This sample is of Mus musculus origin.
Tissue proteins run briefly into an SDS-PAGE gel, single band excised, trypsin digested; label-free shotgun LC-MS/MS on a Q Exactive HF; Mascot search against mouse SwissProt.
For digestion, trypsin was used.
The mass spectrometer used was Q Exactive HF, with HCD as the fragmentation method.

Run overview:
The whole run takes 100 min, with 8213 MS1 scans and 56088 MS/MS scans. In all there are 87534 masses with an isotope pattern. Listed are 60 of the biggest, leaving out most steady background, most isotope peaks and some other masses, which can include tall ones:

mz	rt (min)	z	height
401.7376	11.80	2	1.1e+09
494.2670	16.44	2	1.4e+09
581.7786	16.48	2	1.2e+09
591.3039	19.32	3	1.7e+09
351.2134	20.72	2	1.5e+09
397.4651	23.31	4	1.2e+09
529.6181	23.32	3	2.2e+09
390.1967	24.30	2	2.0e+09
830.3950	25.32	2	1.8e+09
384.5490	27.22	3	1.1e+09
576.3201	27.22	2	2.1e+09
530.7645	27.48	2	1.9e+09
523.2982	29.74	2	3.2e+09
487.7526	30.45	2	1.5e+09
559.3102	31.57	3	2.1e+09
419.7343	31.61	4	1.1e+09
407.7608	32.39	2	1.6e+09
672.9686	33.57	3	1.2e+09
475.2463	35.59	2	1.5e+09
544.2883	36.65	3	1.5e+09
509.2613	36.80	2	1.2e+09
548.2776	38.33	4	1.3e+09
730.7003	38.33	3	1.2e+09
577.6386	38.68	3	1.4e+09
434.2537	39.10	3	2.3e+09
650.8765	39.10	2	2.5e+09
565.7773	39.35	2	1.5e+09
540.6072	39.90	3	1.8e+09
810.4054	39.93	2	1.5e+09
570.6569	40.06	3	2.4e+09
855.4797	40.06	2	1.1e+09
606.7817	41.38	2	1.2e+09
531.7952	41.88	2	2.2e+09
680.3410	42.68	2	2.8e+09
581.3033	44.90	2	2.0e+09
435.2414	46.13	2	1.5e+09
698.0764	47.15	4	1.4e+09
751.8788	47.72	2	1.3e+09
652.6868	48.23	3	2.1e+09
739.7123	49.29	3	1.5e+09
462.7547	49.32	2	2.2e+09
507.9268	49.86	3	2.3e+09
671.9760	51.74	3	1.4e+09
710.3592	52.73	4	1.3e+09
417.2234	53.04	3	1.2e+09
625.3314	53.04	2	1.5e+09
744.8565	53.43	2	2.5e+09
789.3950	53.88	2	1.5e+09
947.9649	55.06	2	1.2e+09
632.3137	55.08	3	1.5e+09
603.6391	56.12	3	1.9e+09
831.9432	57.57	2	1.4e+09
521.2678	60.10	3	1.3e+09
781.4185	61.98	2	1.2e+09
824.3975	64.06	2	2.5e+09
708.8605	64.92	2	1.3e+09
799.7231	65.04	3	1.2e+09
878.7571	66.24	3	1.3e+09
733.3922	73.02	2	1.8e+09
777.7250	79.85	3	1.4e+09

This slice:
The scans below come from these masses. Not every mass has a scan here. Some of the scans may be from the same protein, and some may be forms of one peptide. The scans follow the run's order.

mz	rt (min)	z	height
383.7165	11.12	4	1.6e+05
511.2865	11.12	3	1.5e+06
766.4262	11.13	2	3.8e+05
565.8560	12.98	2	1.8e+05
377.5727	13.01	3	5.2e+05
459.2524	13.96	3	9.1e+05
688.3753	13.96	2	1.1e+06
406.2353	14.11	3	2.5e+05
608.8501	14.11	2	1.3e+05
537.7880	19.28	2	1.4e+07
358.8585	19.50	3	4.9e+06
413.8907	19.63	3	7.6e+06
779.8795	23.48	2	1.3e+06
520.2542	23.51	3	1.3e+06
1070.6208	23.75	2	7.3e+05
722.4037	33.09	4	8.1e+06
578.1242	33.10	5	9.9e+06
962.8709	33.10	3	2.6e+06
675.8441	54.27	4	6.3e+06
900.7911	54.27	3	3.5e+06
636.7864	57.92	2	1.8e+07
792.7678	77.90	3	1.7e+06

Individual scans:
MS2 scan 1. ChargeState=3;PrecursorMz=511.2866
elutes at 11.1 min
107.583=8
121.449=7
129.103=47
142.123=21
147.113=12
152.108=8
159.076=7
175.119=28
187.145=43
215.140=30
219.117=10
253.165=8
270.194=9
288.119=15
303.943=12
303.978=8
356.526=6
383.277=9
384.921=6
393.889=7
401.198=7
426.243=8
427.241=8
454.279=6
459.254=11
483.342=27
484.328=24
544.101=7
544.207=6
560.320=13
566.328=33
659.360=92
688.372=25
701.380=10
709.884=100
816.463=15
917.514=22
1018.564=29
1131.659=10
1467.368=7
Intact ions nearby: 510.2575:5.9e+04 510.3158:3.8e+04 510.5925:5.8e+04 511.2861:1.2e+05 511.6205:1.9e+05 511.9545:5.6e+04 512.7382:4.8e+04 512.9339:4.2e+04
Best hit: ITGEITTKQEQKR (confidence 99%)
Source protein: Titin (Ttn, A2ASS6)
Ions assigned:
mz,ion
175.12,y1
152.11,y2^2
560.32,y4
688.37,y5
816.46,y6
917.51,y7
459.25,y7^2
1018.56,y8
1131.66,y9
566.33,y9^2
659.36,y11^2
709.88,y12^2
215.14,b2
401.20,b4
701.38,y12-NH3^2
187.15,a2
159.08,internal TG
288.12,internal TGE

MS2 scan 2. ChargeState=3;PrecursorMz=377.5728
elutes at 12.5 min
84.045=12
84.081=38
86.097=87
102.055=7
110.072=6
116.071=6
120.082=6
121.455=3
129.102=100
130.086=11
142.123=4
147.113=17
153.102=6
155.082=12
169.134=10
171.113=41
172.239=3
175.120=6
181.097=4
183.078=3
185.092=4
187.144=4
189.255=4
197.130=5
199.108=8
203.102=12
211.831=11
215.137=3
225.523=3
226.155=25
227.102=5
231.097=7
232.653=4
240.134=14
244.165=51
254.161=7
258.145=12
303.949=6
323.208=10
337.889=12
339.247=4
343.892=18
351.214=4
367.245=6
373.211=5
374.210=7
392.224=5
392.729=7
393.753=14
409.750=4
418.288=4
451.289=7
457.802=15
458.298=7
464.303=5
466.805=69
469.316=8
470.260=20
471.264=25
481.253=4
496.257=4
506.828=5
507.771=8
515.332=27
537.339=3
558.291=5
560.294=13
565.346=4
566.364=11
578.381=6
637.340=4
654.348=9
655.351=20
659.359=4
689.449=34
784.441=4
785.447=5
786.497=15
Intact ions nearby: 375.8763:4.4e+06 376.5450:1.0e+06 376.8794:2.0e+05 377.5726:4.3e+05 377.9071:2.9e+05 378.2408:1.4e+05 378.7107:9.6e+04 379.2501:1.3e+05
Best hit: TPPRIPPKPK (confidence 99%)
Source protein: Titin (Ttn, A2ASS6)
Ions assigned:
mz,ion
147.11,y1
244.17,y2
469.32,y4
566.36,y5
466.81,y8^2
515.33,y9^2
343.89,y9^3
199.11,b2
565.35,b5
129.10,y1-H2O
130.09,y1-NH3
226.16,y2-H2O
458.30,y8-NH3^2
181.10,b2-H2O
171.11,a2
323.21,internal PPK
351.21,internal PPR
367.25,internal PRI
689.45,internal PRIPPK
84.08,K-NH3 immonium
86.10,L/I immonium

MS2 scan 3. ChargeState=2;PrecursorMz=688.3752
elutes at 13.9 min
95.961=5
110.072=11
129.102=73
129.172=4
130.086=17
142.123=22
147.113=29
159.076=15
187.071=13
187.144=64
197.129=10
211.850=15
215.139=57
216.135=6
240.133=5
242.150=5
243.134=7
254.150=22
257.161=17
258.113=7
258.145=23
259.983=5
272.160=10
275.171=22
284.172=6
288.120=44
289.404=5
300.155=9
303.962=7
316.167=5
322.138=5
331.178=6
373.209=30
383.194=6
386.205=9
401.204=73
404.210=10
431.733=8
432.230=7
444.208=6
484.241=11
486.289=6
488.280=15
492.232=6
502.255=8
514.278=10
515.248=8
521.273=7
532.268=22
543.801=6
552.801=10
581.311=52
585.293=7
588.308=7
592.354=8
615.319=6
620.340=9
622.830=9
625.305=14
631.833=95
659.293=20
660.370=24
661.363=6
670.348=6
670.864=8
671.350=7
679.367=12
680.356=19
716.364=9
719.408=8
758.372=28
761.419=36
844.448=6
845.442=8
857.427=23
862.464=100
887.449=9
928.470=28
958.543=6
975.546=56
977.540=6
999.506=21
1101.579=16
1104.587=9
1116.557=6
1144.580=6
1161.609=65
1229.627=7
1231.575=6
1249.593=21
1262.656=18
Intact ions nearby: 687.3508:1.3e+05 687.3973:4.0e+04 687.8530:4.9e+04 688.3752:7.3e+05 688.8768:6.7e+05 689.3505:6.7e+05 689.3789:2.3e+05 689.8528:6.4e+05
Relative to scan 1, the neutral mass is about 156.10 Da lighter. Shared peaks include that scan's b2 and b4. Moved by the same mass: that scan's y4 to 404.21 (y3 here), y5 to 532.27 (y4 here), y6 to 660.37 (y5 here), y7 to 761.42 (y6 here), y8 to 862.46 (y7 here).
Best hit: ITGEITTKQEQK (confidence 99%)
Source protein: Titin (Ttn, A2ASS6)
Ions assigned:
mz,ion
147.11,y1
275.17,y2
404.21,y3
532.27,y4
660.37,y5
761.42,y6
862.46,y7
431.73,y7^2
975.55,y8
488.28,y8^2
1104.59,y9
552.80,y9^2
1161.61,y10
581.31,y10^2
1262.66,y11
631.83,y11^2
215.14,b2
272.16,b3
401.20,b4
1101.58,b10
1229.63,b11
615.32,b11^2
129.10,y1-H2O
130.09,y1-NH3
257.16,y2-H2O
258.15,y2-NH3
386.21,y3-H2O
515.25,y4-NH3
844.45,y7-H2O
845.44,y7-NH3
543.80,y9-H2O^2
1144.58,y10-NH3
622.83,y11-H2O^2
197.13,b2-H2O
254.15,b3-H2O
383.19,b4-H2O
187.14,a2
373.21,a4
679.37,p-H2O^2
159.08,internal TG
187.07,internal GE
243.13,internal EI
288.12,internal TGE
300.16,internal GEI
Likely also present: KSYAAVVTNC[Carbamidomethyl]HK, charge 2, m/z 689.35; its peaks: b2 216.14, y2 284.17, b5 521.27, b6 620.34, y5 659.29, b7 719.41, y7 857.43, y8 928.47, y9 999.51, y11 1249.59

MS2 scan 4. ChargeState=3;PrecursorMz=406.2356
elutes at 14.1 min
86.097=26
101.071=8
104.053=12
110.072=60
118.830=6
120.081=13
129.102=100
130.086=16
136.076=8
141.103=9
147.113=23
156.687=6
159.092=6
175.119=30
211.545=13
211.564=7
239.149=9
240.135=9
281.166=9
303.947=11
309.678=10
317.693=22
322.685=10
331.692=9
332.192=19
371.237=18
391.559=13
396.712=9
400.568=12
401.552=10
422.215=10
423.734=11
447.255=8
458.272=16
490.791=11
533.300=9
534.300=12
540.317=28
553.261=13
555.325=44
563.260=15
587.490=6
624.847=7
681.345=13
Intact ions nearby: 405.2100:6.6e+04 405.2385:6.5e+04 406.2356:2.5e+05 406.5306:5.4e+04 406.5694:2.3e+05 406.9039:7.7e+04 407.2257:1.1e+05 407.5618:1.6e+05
Best hit: HVRAPTPSPVR (confidence 99%)
Source protein: Titin (Ttn, A2ASS6)
Ions assigned:
mz,ion
175.12,y1
371.24,y3
458.27,y4
555.33,y5
490.79,y9^2
540.32,y10^2
281.17,b5^2
331.69,b6^2
423.73,b8^2
447.26,b4-NH3
322.69,b6-H2O^2
110.07,H immonium

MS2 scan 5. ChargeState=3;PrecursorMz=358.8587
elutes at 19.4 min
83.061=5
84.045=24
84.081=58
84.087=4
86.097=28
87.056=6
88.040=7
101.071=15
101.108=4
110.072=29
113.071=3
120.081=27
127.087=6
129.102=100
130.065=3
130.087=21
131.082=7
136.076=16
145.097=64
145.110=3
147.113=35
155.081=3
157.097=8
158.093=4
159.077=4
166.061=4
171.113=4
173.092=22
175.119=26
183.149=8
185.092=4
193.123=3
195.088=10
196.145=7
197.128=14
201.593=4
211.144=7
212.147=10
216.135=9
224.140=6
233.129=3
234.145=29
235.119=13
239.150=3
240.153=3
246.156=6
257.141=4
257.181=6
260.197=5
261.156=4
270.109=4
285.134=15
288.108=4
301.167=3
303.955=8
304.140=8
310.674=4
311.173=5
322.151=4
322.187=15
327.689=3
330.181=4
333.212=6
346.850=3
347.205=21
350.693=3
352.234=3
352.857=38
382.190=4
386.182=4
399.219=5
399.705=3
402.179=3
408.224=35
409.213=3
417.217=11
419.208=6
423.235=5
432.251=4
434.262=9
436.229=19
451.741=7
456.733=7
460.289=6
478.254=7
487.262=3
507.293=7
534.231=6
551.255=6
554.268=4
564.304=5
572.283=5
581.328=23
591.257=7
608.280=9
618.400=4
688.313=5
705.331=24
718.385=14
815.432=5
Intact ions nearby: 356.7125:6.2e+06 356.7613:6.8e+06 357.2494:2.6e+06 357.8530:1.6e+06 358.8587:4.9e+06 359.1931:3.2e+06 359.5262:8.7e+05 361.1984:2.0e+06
Best hit: TASPHFTVSK (confidence 99%)
Source protein: Titin (Ttn, A2ASS6)
Ions assigned:
mz,ion
147.11,y1
234.15,y2
333.21,y3
434.26,y4
581.33,y5
718.39,y6
815.43,y7
408.22,y7^2
451.74,y8^2
487.26,y9^2
173.09,b2
129.10,y1-H2O
130.09,y1-NH3
216.14,y2-H2O
564.30,y5-NH3
350.69,y6-H2O^2
399.22,y7-H2O^2
399.71,y7-NH3^2
478.25,y9-H2O^2
155.08,b2-H2O
145.10,a2
352.86,p-H2O^3
304.14,internal SPH-H2O
322.15,internal SPH
382.19,internal PHF
386.18,internal HFT
84.08,K-NH3 immonium
101.11,K immonium
110.07,H immonium
120.08,F immonium
Likely also present: QLKPGDNFR, charge 3, m/z 358.86; its peaks: y1 175.12, y2 322.19, y3 436.23, y4 551.26, y5 608.28, y6 705.33

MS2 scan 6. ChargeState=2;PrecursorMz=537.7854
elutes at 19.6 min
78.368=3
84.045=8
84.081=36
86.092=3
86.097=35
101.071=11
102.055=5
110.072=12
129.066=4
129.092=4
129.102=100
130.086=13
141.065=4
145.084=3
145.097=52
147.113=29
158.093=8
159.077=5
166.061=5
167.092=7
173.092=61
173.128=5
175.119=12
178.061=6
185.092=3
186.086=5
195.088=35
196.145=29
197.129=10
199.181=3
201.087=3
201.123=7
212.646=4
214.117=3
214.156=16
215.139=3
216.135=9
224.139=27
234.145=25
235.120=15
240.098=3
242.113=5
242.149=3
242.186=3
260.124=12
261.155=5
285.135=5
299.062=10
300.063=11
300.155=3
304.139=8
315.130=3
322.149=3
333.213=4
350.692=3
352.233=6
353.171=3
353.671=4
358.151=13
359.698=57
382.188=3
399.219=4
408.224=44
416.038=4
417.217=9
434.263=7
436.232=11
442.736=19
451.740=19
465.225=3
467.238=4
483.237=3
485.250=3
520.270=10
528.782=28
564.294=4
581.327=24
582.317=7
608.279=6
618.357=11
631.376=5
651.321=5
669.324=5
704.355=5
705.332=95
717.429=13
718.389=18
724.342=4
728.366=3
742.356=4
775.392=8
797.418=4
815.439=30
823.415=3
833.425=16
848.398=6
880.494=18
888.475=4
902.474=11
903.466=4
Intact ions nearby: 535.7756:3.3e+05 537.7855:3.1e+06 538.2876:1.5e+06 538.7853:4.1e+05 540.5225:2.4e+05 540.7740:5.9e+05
The same neutral mass as scan 5, in a different charge state and at about the same time. Shared peaks include scan 5's y2, y3, y4, y5, y6, y7, y7^2 and y8^2.
Best hit: TASPHFTVSK (confidence 90%)
Source protein: Titin (Ttn, A2ASS6)
Ions assigned:
mz,ion
147.11,y1
234.15,y2
333.21,y3
434.26,y4
581.33,y5
718.39,y6
359.70,y6^2
815.44,y7
408.22,y7^2
902.47,y8
451.74,y8^2
173.09,b2
260.12,b3
742.36,b7
129.10,y1-H2O
130.09,y1-NH3
216.14,y2-H2O
350.69,y6-H2O^2
399.22,y7-H2O^2
442.74,y8-H2O^2
242.11,b3-H2O
724.34,b7-H2O
823.42,b8-H2O
145.10,a2
528.78,p-H2O^2
304.14,internal SPH-H2O
322.15,internal SPH
382.19,internal PHF
483.24,internal PHFT
485.25,internal HFTV
84.08,K-NH3 immonium
110.07,H immonium
Likely also present: QLKPGDNFR, charge 2, m/z 537.79; its peaks: y1 175.12, b2 242.15, y3 436.23, y5 608.28, y6 705.33, y7 833.43

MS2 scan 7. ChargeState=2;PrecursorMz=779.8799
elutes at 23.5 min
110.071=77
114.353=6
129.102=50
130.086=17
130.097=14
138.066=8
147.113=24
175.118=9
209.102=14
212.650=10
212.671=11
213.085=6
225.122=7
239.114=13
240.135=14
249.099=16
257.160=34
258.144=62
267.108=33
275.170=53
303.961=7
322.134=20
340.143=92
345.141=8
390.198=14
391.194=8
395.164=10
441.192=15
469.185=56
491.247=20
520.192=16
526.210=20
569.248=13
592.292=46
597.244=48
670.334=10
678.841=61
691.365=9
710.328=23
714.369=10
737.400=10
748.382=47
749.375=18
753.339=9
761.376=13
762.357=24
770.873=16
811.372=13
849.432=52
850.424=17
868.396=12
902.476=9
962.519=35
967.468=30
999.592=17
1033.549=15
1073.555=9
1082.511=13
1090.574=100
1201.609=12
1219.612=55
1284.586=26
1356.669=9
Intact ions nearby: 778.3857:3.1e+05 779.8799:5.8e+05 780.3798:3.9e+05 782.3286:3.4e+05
Best hit: MAHEGALTGVTTDQK (confidence 99%)
Source protein: Titin (Ttn, A2ASS6)
Ions assigned:
mz,ion
147.11,y1
275.17,y2
390.20,y3
491.25,y4
592.29,y5
691.37,y6
748.38,y7
849.43,y8
962.52,y9
1033.55,y10
1090.57,y11
1219.61,y12
1356.67,y13
678.84,y13^2
340.14,b3
469.19,b4
526.21,b5
597.24,b6
710.33,b7
811.37,b8
868.40,b9
967.47,b10
1284.59,b13
129.10,y1-H2O
130.09,y1-NH3
257.16,y2-H2O
258.14,y2-NH3
1073.56,y11-NH3
1201.61,y12-H2O
670.33,y13-NH3^2
322.13,b3-H2O
441.19,a4
569.25,a6
770.87,p-H2O^2
209.10,internal AH
239.11,internal HE-CO
249.10,internal HE-H2O
267.11,internal HE
345.14,internal TDQ
395.16,internal AHEG
110.07,H immonium

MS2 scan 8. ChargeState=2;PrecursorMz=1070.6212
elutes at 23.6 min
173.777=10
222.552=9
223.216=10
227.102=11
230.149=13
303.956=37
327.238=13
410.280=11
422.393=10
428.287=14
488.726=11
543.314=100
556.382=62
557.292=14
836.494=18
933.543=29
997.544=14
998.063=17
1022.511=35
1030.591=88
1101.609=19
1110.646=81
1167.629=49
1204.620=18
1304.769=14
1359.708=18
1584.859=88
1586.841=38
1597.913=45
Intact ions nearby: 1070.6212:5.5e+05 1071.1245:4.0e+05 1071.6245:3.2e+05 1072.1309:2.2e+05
Best hit: KVVTKPKEEAPPPPVPEVAK (confidence 90%)
Source protein: a variant or close relative of Titin (Ttn, A2ASS6)
Ions assigned:
mz,ion
543.31,y5
836.49,y8
933.54,y9
1030.59,y10
1101.61,y11
1359.71,y13
1584.86,y15
327.24,b3
428.29,b4
556.38,b5
1110.65,b10
1304.77,b12
1597.91,b15
998.06,y19-NH3^2
410.28,b4-H2O
227.10,internal PE
230.15,internal TK

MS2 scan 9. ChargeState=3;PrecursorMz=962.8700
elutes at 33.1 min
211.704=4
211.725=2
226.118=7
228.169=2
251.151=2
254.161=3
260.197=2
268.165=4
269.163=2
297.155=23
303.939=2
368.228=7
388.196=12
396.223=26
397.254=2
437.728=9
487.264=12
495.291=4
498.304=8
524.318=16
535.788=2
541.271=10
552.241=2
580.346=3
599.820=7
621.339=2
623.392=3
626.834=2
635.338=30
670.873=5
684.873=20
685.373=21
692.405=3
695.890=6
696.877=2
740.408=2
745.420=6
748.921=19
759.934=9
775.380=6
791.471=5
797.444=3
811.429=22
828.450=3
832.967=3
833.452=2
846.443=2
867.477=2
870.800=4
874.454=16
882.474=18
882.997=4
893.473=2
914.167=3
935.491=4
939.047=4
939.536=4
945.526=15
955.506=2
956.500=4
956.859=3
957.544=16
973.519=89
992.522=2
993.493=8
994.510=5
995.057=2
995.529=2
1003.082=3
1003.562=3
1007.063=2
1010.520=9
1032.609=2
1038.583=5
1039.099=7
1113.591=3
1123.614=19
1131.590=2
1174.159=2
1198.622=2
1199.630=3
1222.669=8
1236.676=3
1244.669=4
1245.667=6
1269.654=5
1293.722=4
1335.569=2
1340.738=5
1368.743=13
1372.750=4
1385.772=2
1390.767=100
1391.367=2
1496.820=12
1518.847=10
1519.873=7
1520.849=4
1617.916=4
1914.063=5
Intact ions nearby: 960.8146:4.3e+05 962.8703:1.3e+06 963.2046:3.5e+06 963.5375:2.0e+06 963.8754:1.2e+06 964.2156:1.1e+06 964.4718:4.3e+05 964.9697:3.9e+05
Best hit: RPASEPHVVPQAVKPAVIQAPSETHIK (confidence 99%)
Source protein: Titin (Ttn, A2ASS6)
Ions assigned:
mz,ion
260.20,y2
397.25,y3
498.30,y4
811.43,y7
882.47,y8
1010.52,y9
1123.61,y10
1222.67,y11
1293.72,y12
1390.77,y13
695.89,y13^2
1518.85,y14
759.93,y14^2
1617.92,y15
1914.06,y18
957.54,y18^2
1007.06,y19^2
254.16,b2
541.27,b5
775.38,b7
388.20,b7^2
874.45,b8
437.73,b8^2
973.52,b9
487.26,b9^2
535.79,b10^2
1198.62,b11
599.82,b11^2
1269.65,b12
635.34,b12^2
1368.74,b13
684.87,b13^2
1496.82,b14
748.92,b14^2
797.44,b15^2
832.97,b16^2
939.05,b18^2
1003.08,b19^2
1038.58,b20^2
1245.67,b24^2
992.52,y9-H2O
993.49,y9-NH3
1372.75,y13-H2O
955.51,b9-H2O
956.50,b9-NH3
626.83,b12-NH3^2
740.41,b14-NH3^2
1236.68,b24-H2O^2
945.53,a9
1340.74,a13
956.86,p-H2O^3
226.12,internal PQ
228.17,internal VK
251.15,internal HI
268.17,internal PAV
297.16,internal PQA
396.22,internal VPQA
524.32,internal PQAVK
552.24,internal PSETH
580.35,internal PAVIQA
685.37,b13^2 M+1
1199.63,b11 M+1

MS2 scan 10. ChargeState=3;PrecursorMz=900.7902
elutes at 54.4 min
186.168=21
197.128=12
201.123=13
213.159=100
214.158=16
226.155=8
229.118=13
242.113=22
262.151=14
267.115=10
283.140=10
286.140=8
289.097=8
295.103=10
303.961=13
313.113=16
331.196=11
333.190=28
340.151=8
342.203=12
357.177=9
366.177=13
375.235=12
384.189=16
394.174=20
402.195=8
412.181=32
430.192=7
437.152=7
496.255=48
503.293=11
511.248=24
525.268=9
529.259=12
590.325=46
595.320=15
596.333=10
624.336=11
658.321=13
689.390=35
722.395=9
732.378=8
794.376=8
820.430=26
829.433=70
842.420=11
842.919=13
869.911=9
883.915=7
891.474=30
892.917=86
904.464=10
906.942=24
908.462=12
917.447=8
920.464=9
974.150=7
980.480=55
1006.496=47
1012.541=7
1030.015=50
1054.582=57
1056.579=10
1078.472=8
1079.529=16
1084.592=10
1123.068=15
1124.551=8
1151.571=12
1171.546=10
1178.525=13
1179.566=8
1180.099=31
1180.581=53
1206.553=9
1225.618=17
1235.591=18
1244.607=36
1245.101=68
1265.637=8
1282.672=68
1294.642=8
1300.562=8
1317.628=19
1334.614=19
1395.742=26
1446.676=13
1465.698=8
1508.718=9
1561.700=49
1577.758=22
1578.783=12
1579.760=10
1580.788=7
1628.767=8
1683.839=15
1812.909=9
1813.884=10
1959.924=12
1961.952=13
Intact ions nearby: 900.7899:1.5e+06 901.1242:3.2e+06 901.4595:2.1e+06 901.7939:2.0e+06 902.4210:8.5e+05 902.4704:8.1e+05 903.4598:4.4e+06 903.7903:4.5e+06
Best hit: LVEGGSVVFEC[Carbamidomethyl]QIGGNPKPHVYWK (confidence 99%)
Source protein: Titin (Ttn, A2ASS6)
Ions assigned:
mz,ion
333.19,y2
496.26,y3
595.32,y4
732.38,y5
829.43,y6
1054.58,y8
1282.67,y11
1395.74,y12
1683.84,y14
842.42,y14^2
1812.91,y15
906.94,y15^2
1959.92,y16
980.48,y16^2
1030.02,y17^2
1079.53,y18^2
1123.07,y19^2
1151.57,y20^2
1180.10,y21^2
1244.61,y22^2
213.16,b2
342.20,b3
1265.64,y11-NH3
1235.59,y22-H2O^2
525.27,b6-H2O
624.34,b7-H2O
1628.77,b16-H2O
286.14,internal VEG
722.40,internal PKPHVY
842.92,y14^2 M+1
1245.10,y22^2 M+1

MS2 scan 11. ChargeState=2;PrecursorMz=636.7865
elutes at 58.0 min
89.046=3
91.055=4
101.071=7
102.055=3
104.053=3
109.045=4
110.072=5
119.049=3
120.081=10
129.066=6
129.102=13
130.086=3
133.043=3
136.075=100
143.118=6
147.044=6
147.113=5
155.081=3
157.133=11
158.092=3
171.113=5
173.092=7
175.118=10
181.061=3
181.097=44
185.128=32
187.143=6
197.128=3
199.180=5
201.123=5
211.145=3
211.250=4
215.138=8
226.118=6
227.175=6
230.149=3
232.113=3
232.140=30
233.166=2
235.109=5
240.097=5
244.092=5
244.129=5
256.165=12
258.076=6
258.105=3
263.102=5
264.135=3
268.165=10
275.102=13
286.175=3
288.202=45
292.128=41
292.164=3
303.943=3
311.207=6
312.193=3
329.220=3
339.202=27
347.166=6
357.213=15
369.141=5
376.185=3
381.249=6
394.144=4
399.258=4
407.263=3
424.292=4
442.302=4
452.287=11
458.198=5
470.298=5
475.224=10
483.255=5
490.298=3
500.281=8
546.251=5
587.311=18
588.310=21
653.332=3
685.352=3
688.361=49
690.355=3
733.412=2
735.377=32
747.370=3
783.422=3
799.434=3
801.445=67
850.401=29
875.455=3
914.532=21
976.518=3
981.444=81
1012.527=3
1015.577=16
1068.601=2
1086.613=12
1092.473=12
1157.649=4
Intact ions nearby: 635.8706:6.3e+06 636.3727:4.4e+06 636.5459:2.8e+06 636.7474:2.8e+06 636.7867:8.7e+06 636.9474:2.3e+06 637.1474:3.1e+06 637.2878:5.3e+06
Best hit: YQMDFLQDGR (confidence 99%)
Source protein: Titin (Ttn, A2ASS6)
Ions assigned:
mz,ion
175.12,y1
232.14,y2
347.17,y3
475.22,y4
588.31,y5
735.38,y6
850.40,y7
981.44,y8
292.13,b2
158.09,y1-NH3
458.20,y4-NH3
1092.47,y9-NH3
546.25,y9-H2O^2
275.10,b2-NH3
264.14,a2
376.19,internal DFL
394.14,internal MDF
101.07,Q immonium
104.05,M immonium
120.08,F immonium
136.08,Y immonium
Likely also present: IAATILTSPDLR, charge 2, m/z 635.87; its peaks: b2 185.13, b3 256.17, y2 288.20, b4 357.21, b5 470.30, y4 500.28, y5 587.31, y6 688.36, y7 801.45, y8 914.53, y9 1015.58, y10 1086.61, y11 1157.65

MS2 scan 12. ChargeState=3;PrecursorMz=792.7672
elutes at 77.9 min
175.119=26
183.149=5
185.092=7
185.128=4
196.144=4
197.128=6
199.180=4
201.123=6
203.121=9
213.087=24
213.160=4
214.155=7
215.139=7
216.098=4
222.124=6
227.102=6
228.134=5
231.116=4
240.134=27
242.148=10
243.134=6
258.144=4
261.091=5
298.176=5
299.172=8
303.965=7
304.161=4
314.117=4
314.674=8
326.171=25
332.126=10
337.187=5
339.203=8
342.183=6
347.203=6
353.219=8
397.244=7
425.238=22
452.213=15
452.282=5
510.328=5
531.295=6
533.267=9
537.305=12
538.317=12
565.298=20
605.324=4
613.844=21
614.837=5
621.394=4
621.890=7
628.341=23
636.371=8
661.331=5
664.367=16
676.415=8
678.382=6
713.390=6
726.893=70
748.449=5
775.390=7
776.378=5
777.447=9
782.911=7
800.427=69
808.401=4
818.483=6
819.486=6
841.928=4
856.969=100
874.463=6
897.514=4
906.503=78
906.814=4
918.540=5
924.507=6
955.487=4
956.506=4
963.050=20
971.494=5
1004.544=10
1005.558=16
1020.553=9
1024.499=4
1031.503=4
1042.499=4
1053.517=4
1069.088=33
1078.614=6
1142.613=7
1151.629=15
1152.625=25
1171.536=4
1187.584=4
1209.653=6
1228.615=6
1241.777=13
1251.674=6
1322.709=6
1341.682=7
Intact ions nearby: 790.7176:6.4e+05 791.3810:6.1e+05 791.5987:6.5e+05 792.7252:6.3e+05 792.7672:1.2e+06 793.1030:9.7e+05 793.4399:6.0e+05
Best hit: [Gln->pyro-Glu]-QKPDIVLFPEPVRVLEGETAR (confidence 99%)
Source protein: Titin (Ttn, A2ASS6)
Ions assigned:
mz,ion
175.12,y1
347.20,y3
533.27,y5
775.39,y7
874.46,y8
613.84,y11^2
726.89,y13^2
800.43,y14^2
856.97,y15^2
906.50,y16^2
963.05,y17^2
1020.55,y18^2
1069.09,y19^2
240.13,b2
337.19,b3
452.21,b4
565.30,b5
664.37,b6
777.45,b7
1209.65,y11-NH3
222.12,b2-H2O
1004.54,b9-NH3
537.31,a5
636.37,a6
185.09,internal PD-CO
197.13,internal PV
213.09,internal PD
213.16,internal IV
215.14,internal LE-CO
227.10,internal PE
243.13,internal LE
326.17,internal PDI
425.24,internal PDIV

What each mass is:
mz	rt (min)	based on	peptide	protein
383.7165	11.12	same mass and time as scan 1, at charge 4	ITGEITTKQEQKR	Ttn
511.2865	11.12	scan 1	ITGEITTKQEQKR	Ttn
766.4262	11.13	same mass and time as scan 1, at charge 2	ITGEITTKQEQKR	Ttn
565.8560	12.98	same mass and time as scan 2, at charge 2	TPPRIPPKPK	Ttn
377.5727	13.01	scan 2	TPPRIPPKPK	Ttn
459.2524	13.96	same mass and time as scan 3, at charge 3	ITGEITTKQEQK	Ttn
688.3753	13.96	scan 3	ITGEITTKQEQK	Ttn
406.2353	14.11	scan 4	HVRAPTPSPVR	Ttn
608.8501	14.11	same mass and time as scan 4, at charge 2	HVRAPTPSPVR	Ttn
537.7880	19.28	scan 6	TASPHFTVSK	Ttn
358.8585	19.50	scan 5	TASPHFTVSK	Ttn
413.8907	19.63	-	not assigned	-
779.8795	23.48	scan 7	MAHEGALTGVTTDQK	Ttn
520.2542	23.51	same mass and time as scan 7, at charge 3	MAHEGALTGVTTDQK	Ttn
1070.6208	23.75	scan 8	KVVTKPKEEAPPPPVPEVAK	a variant or close relative of Ttn
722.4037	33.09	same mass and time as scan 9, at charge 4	RPASEPHVVPQAVKPAVIQAPSETHIK	Ttn
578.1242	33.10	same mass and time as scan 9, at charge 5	RPASEPHVVPQAVKPAVIQAPSETHIK	Ttn
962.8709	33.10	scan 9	RPASEPHVVPQAVKPAVIQAPSETHIK	Ttn
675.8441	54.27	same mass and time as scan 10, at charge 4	LVEGGSVVFEC[Carbamidomethyl]QIGGNPKPHVYWK	Ttn
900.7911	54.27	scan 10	LVEGGSVVFEC[Carbamidomethyl]QIGGNPKPHVYWK	Ttn
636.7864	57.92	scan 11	YQMDFLQDGR	Ttn
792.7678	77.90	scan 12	[Gln->pyro-Glu]-QKPDIVLFPEPVRVLEGETAR	Ttn

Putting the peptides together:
- Scans 1, 2, 3, 4, 5, 6, 7, 8, 9, 10, 11 and 12: 11 peptides of Titin (Ttn, A2ASS6) or of its close relatives.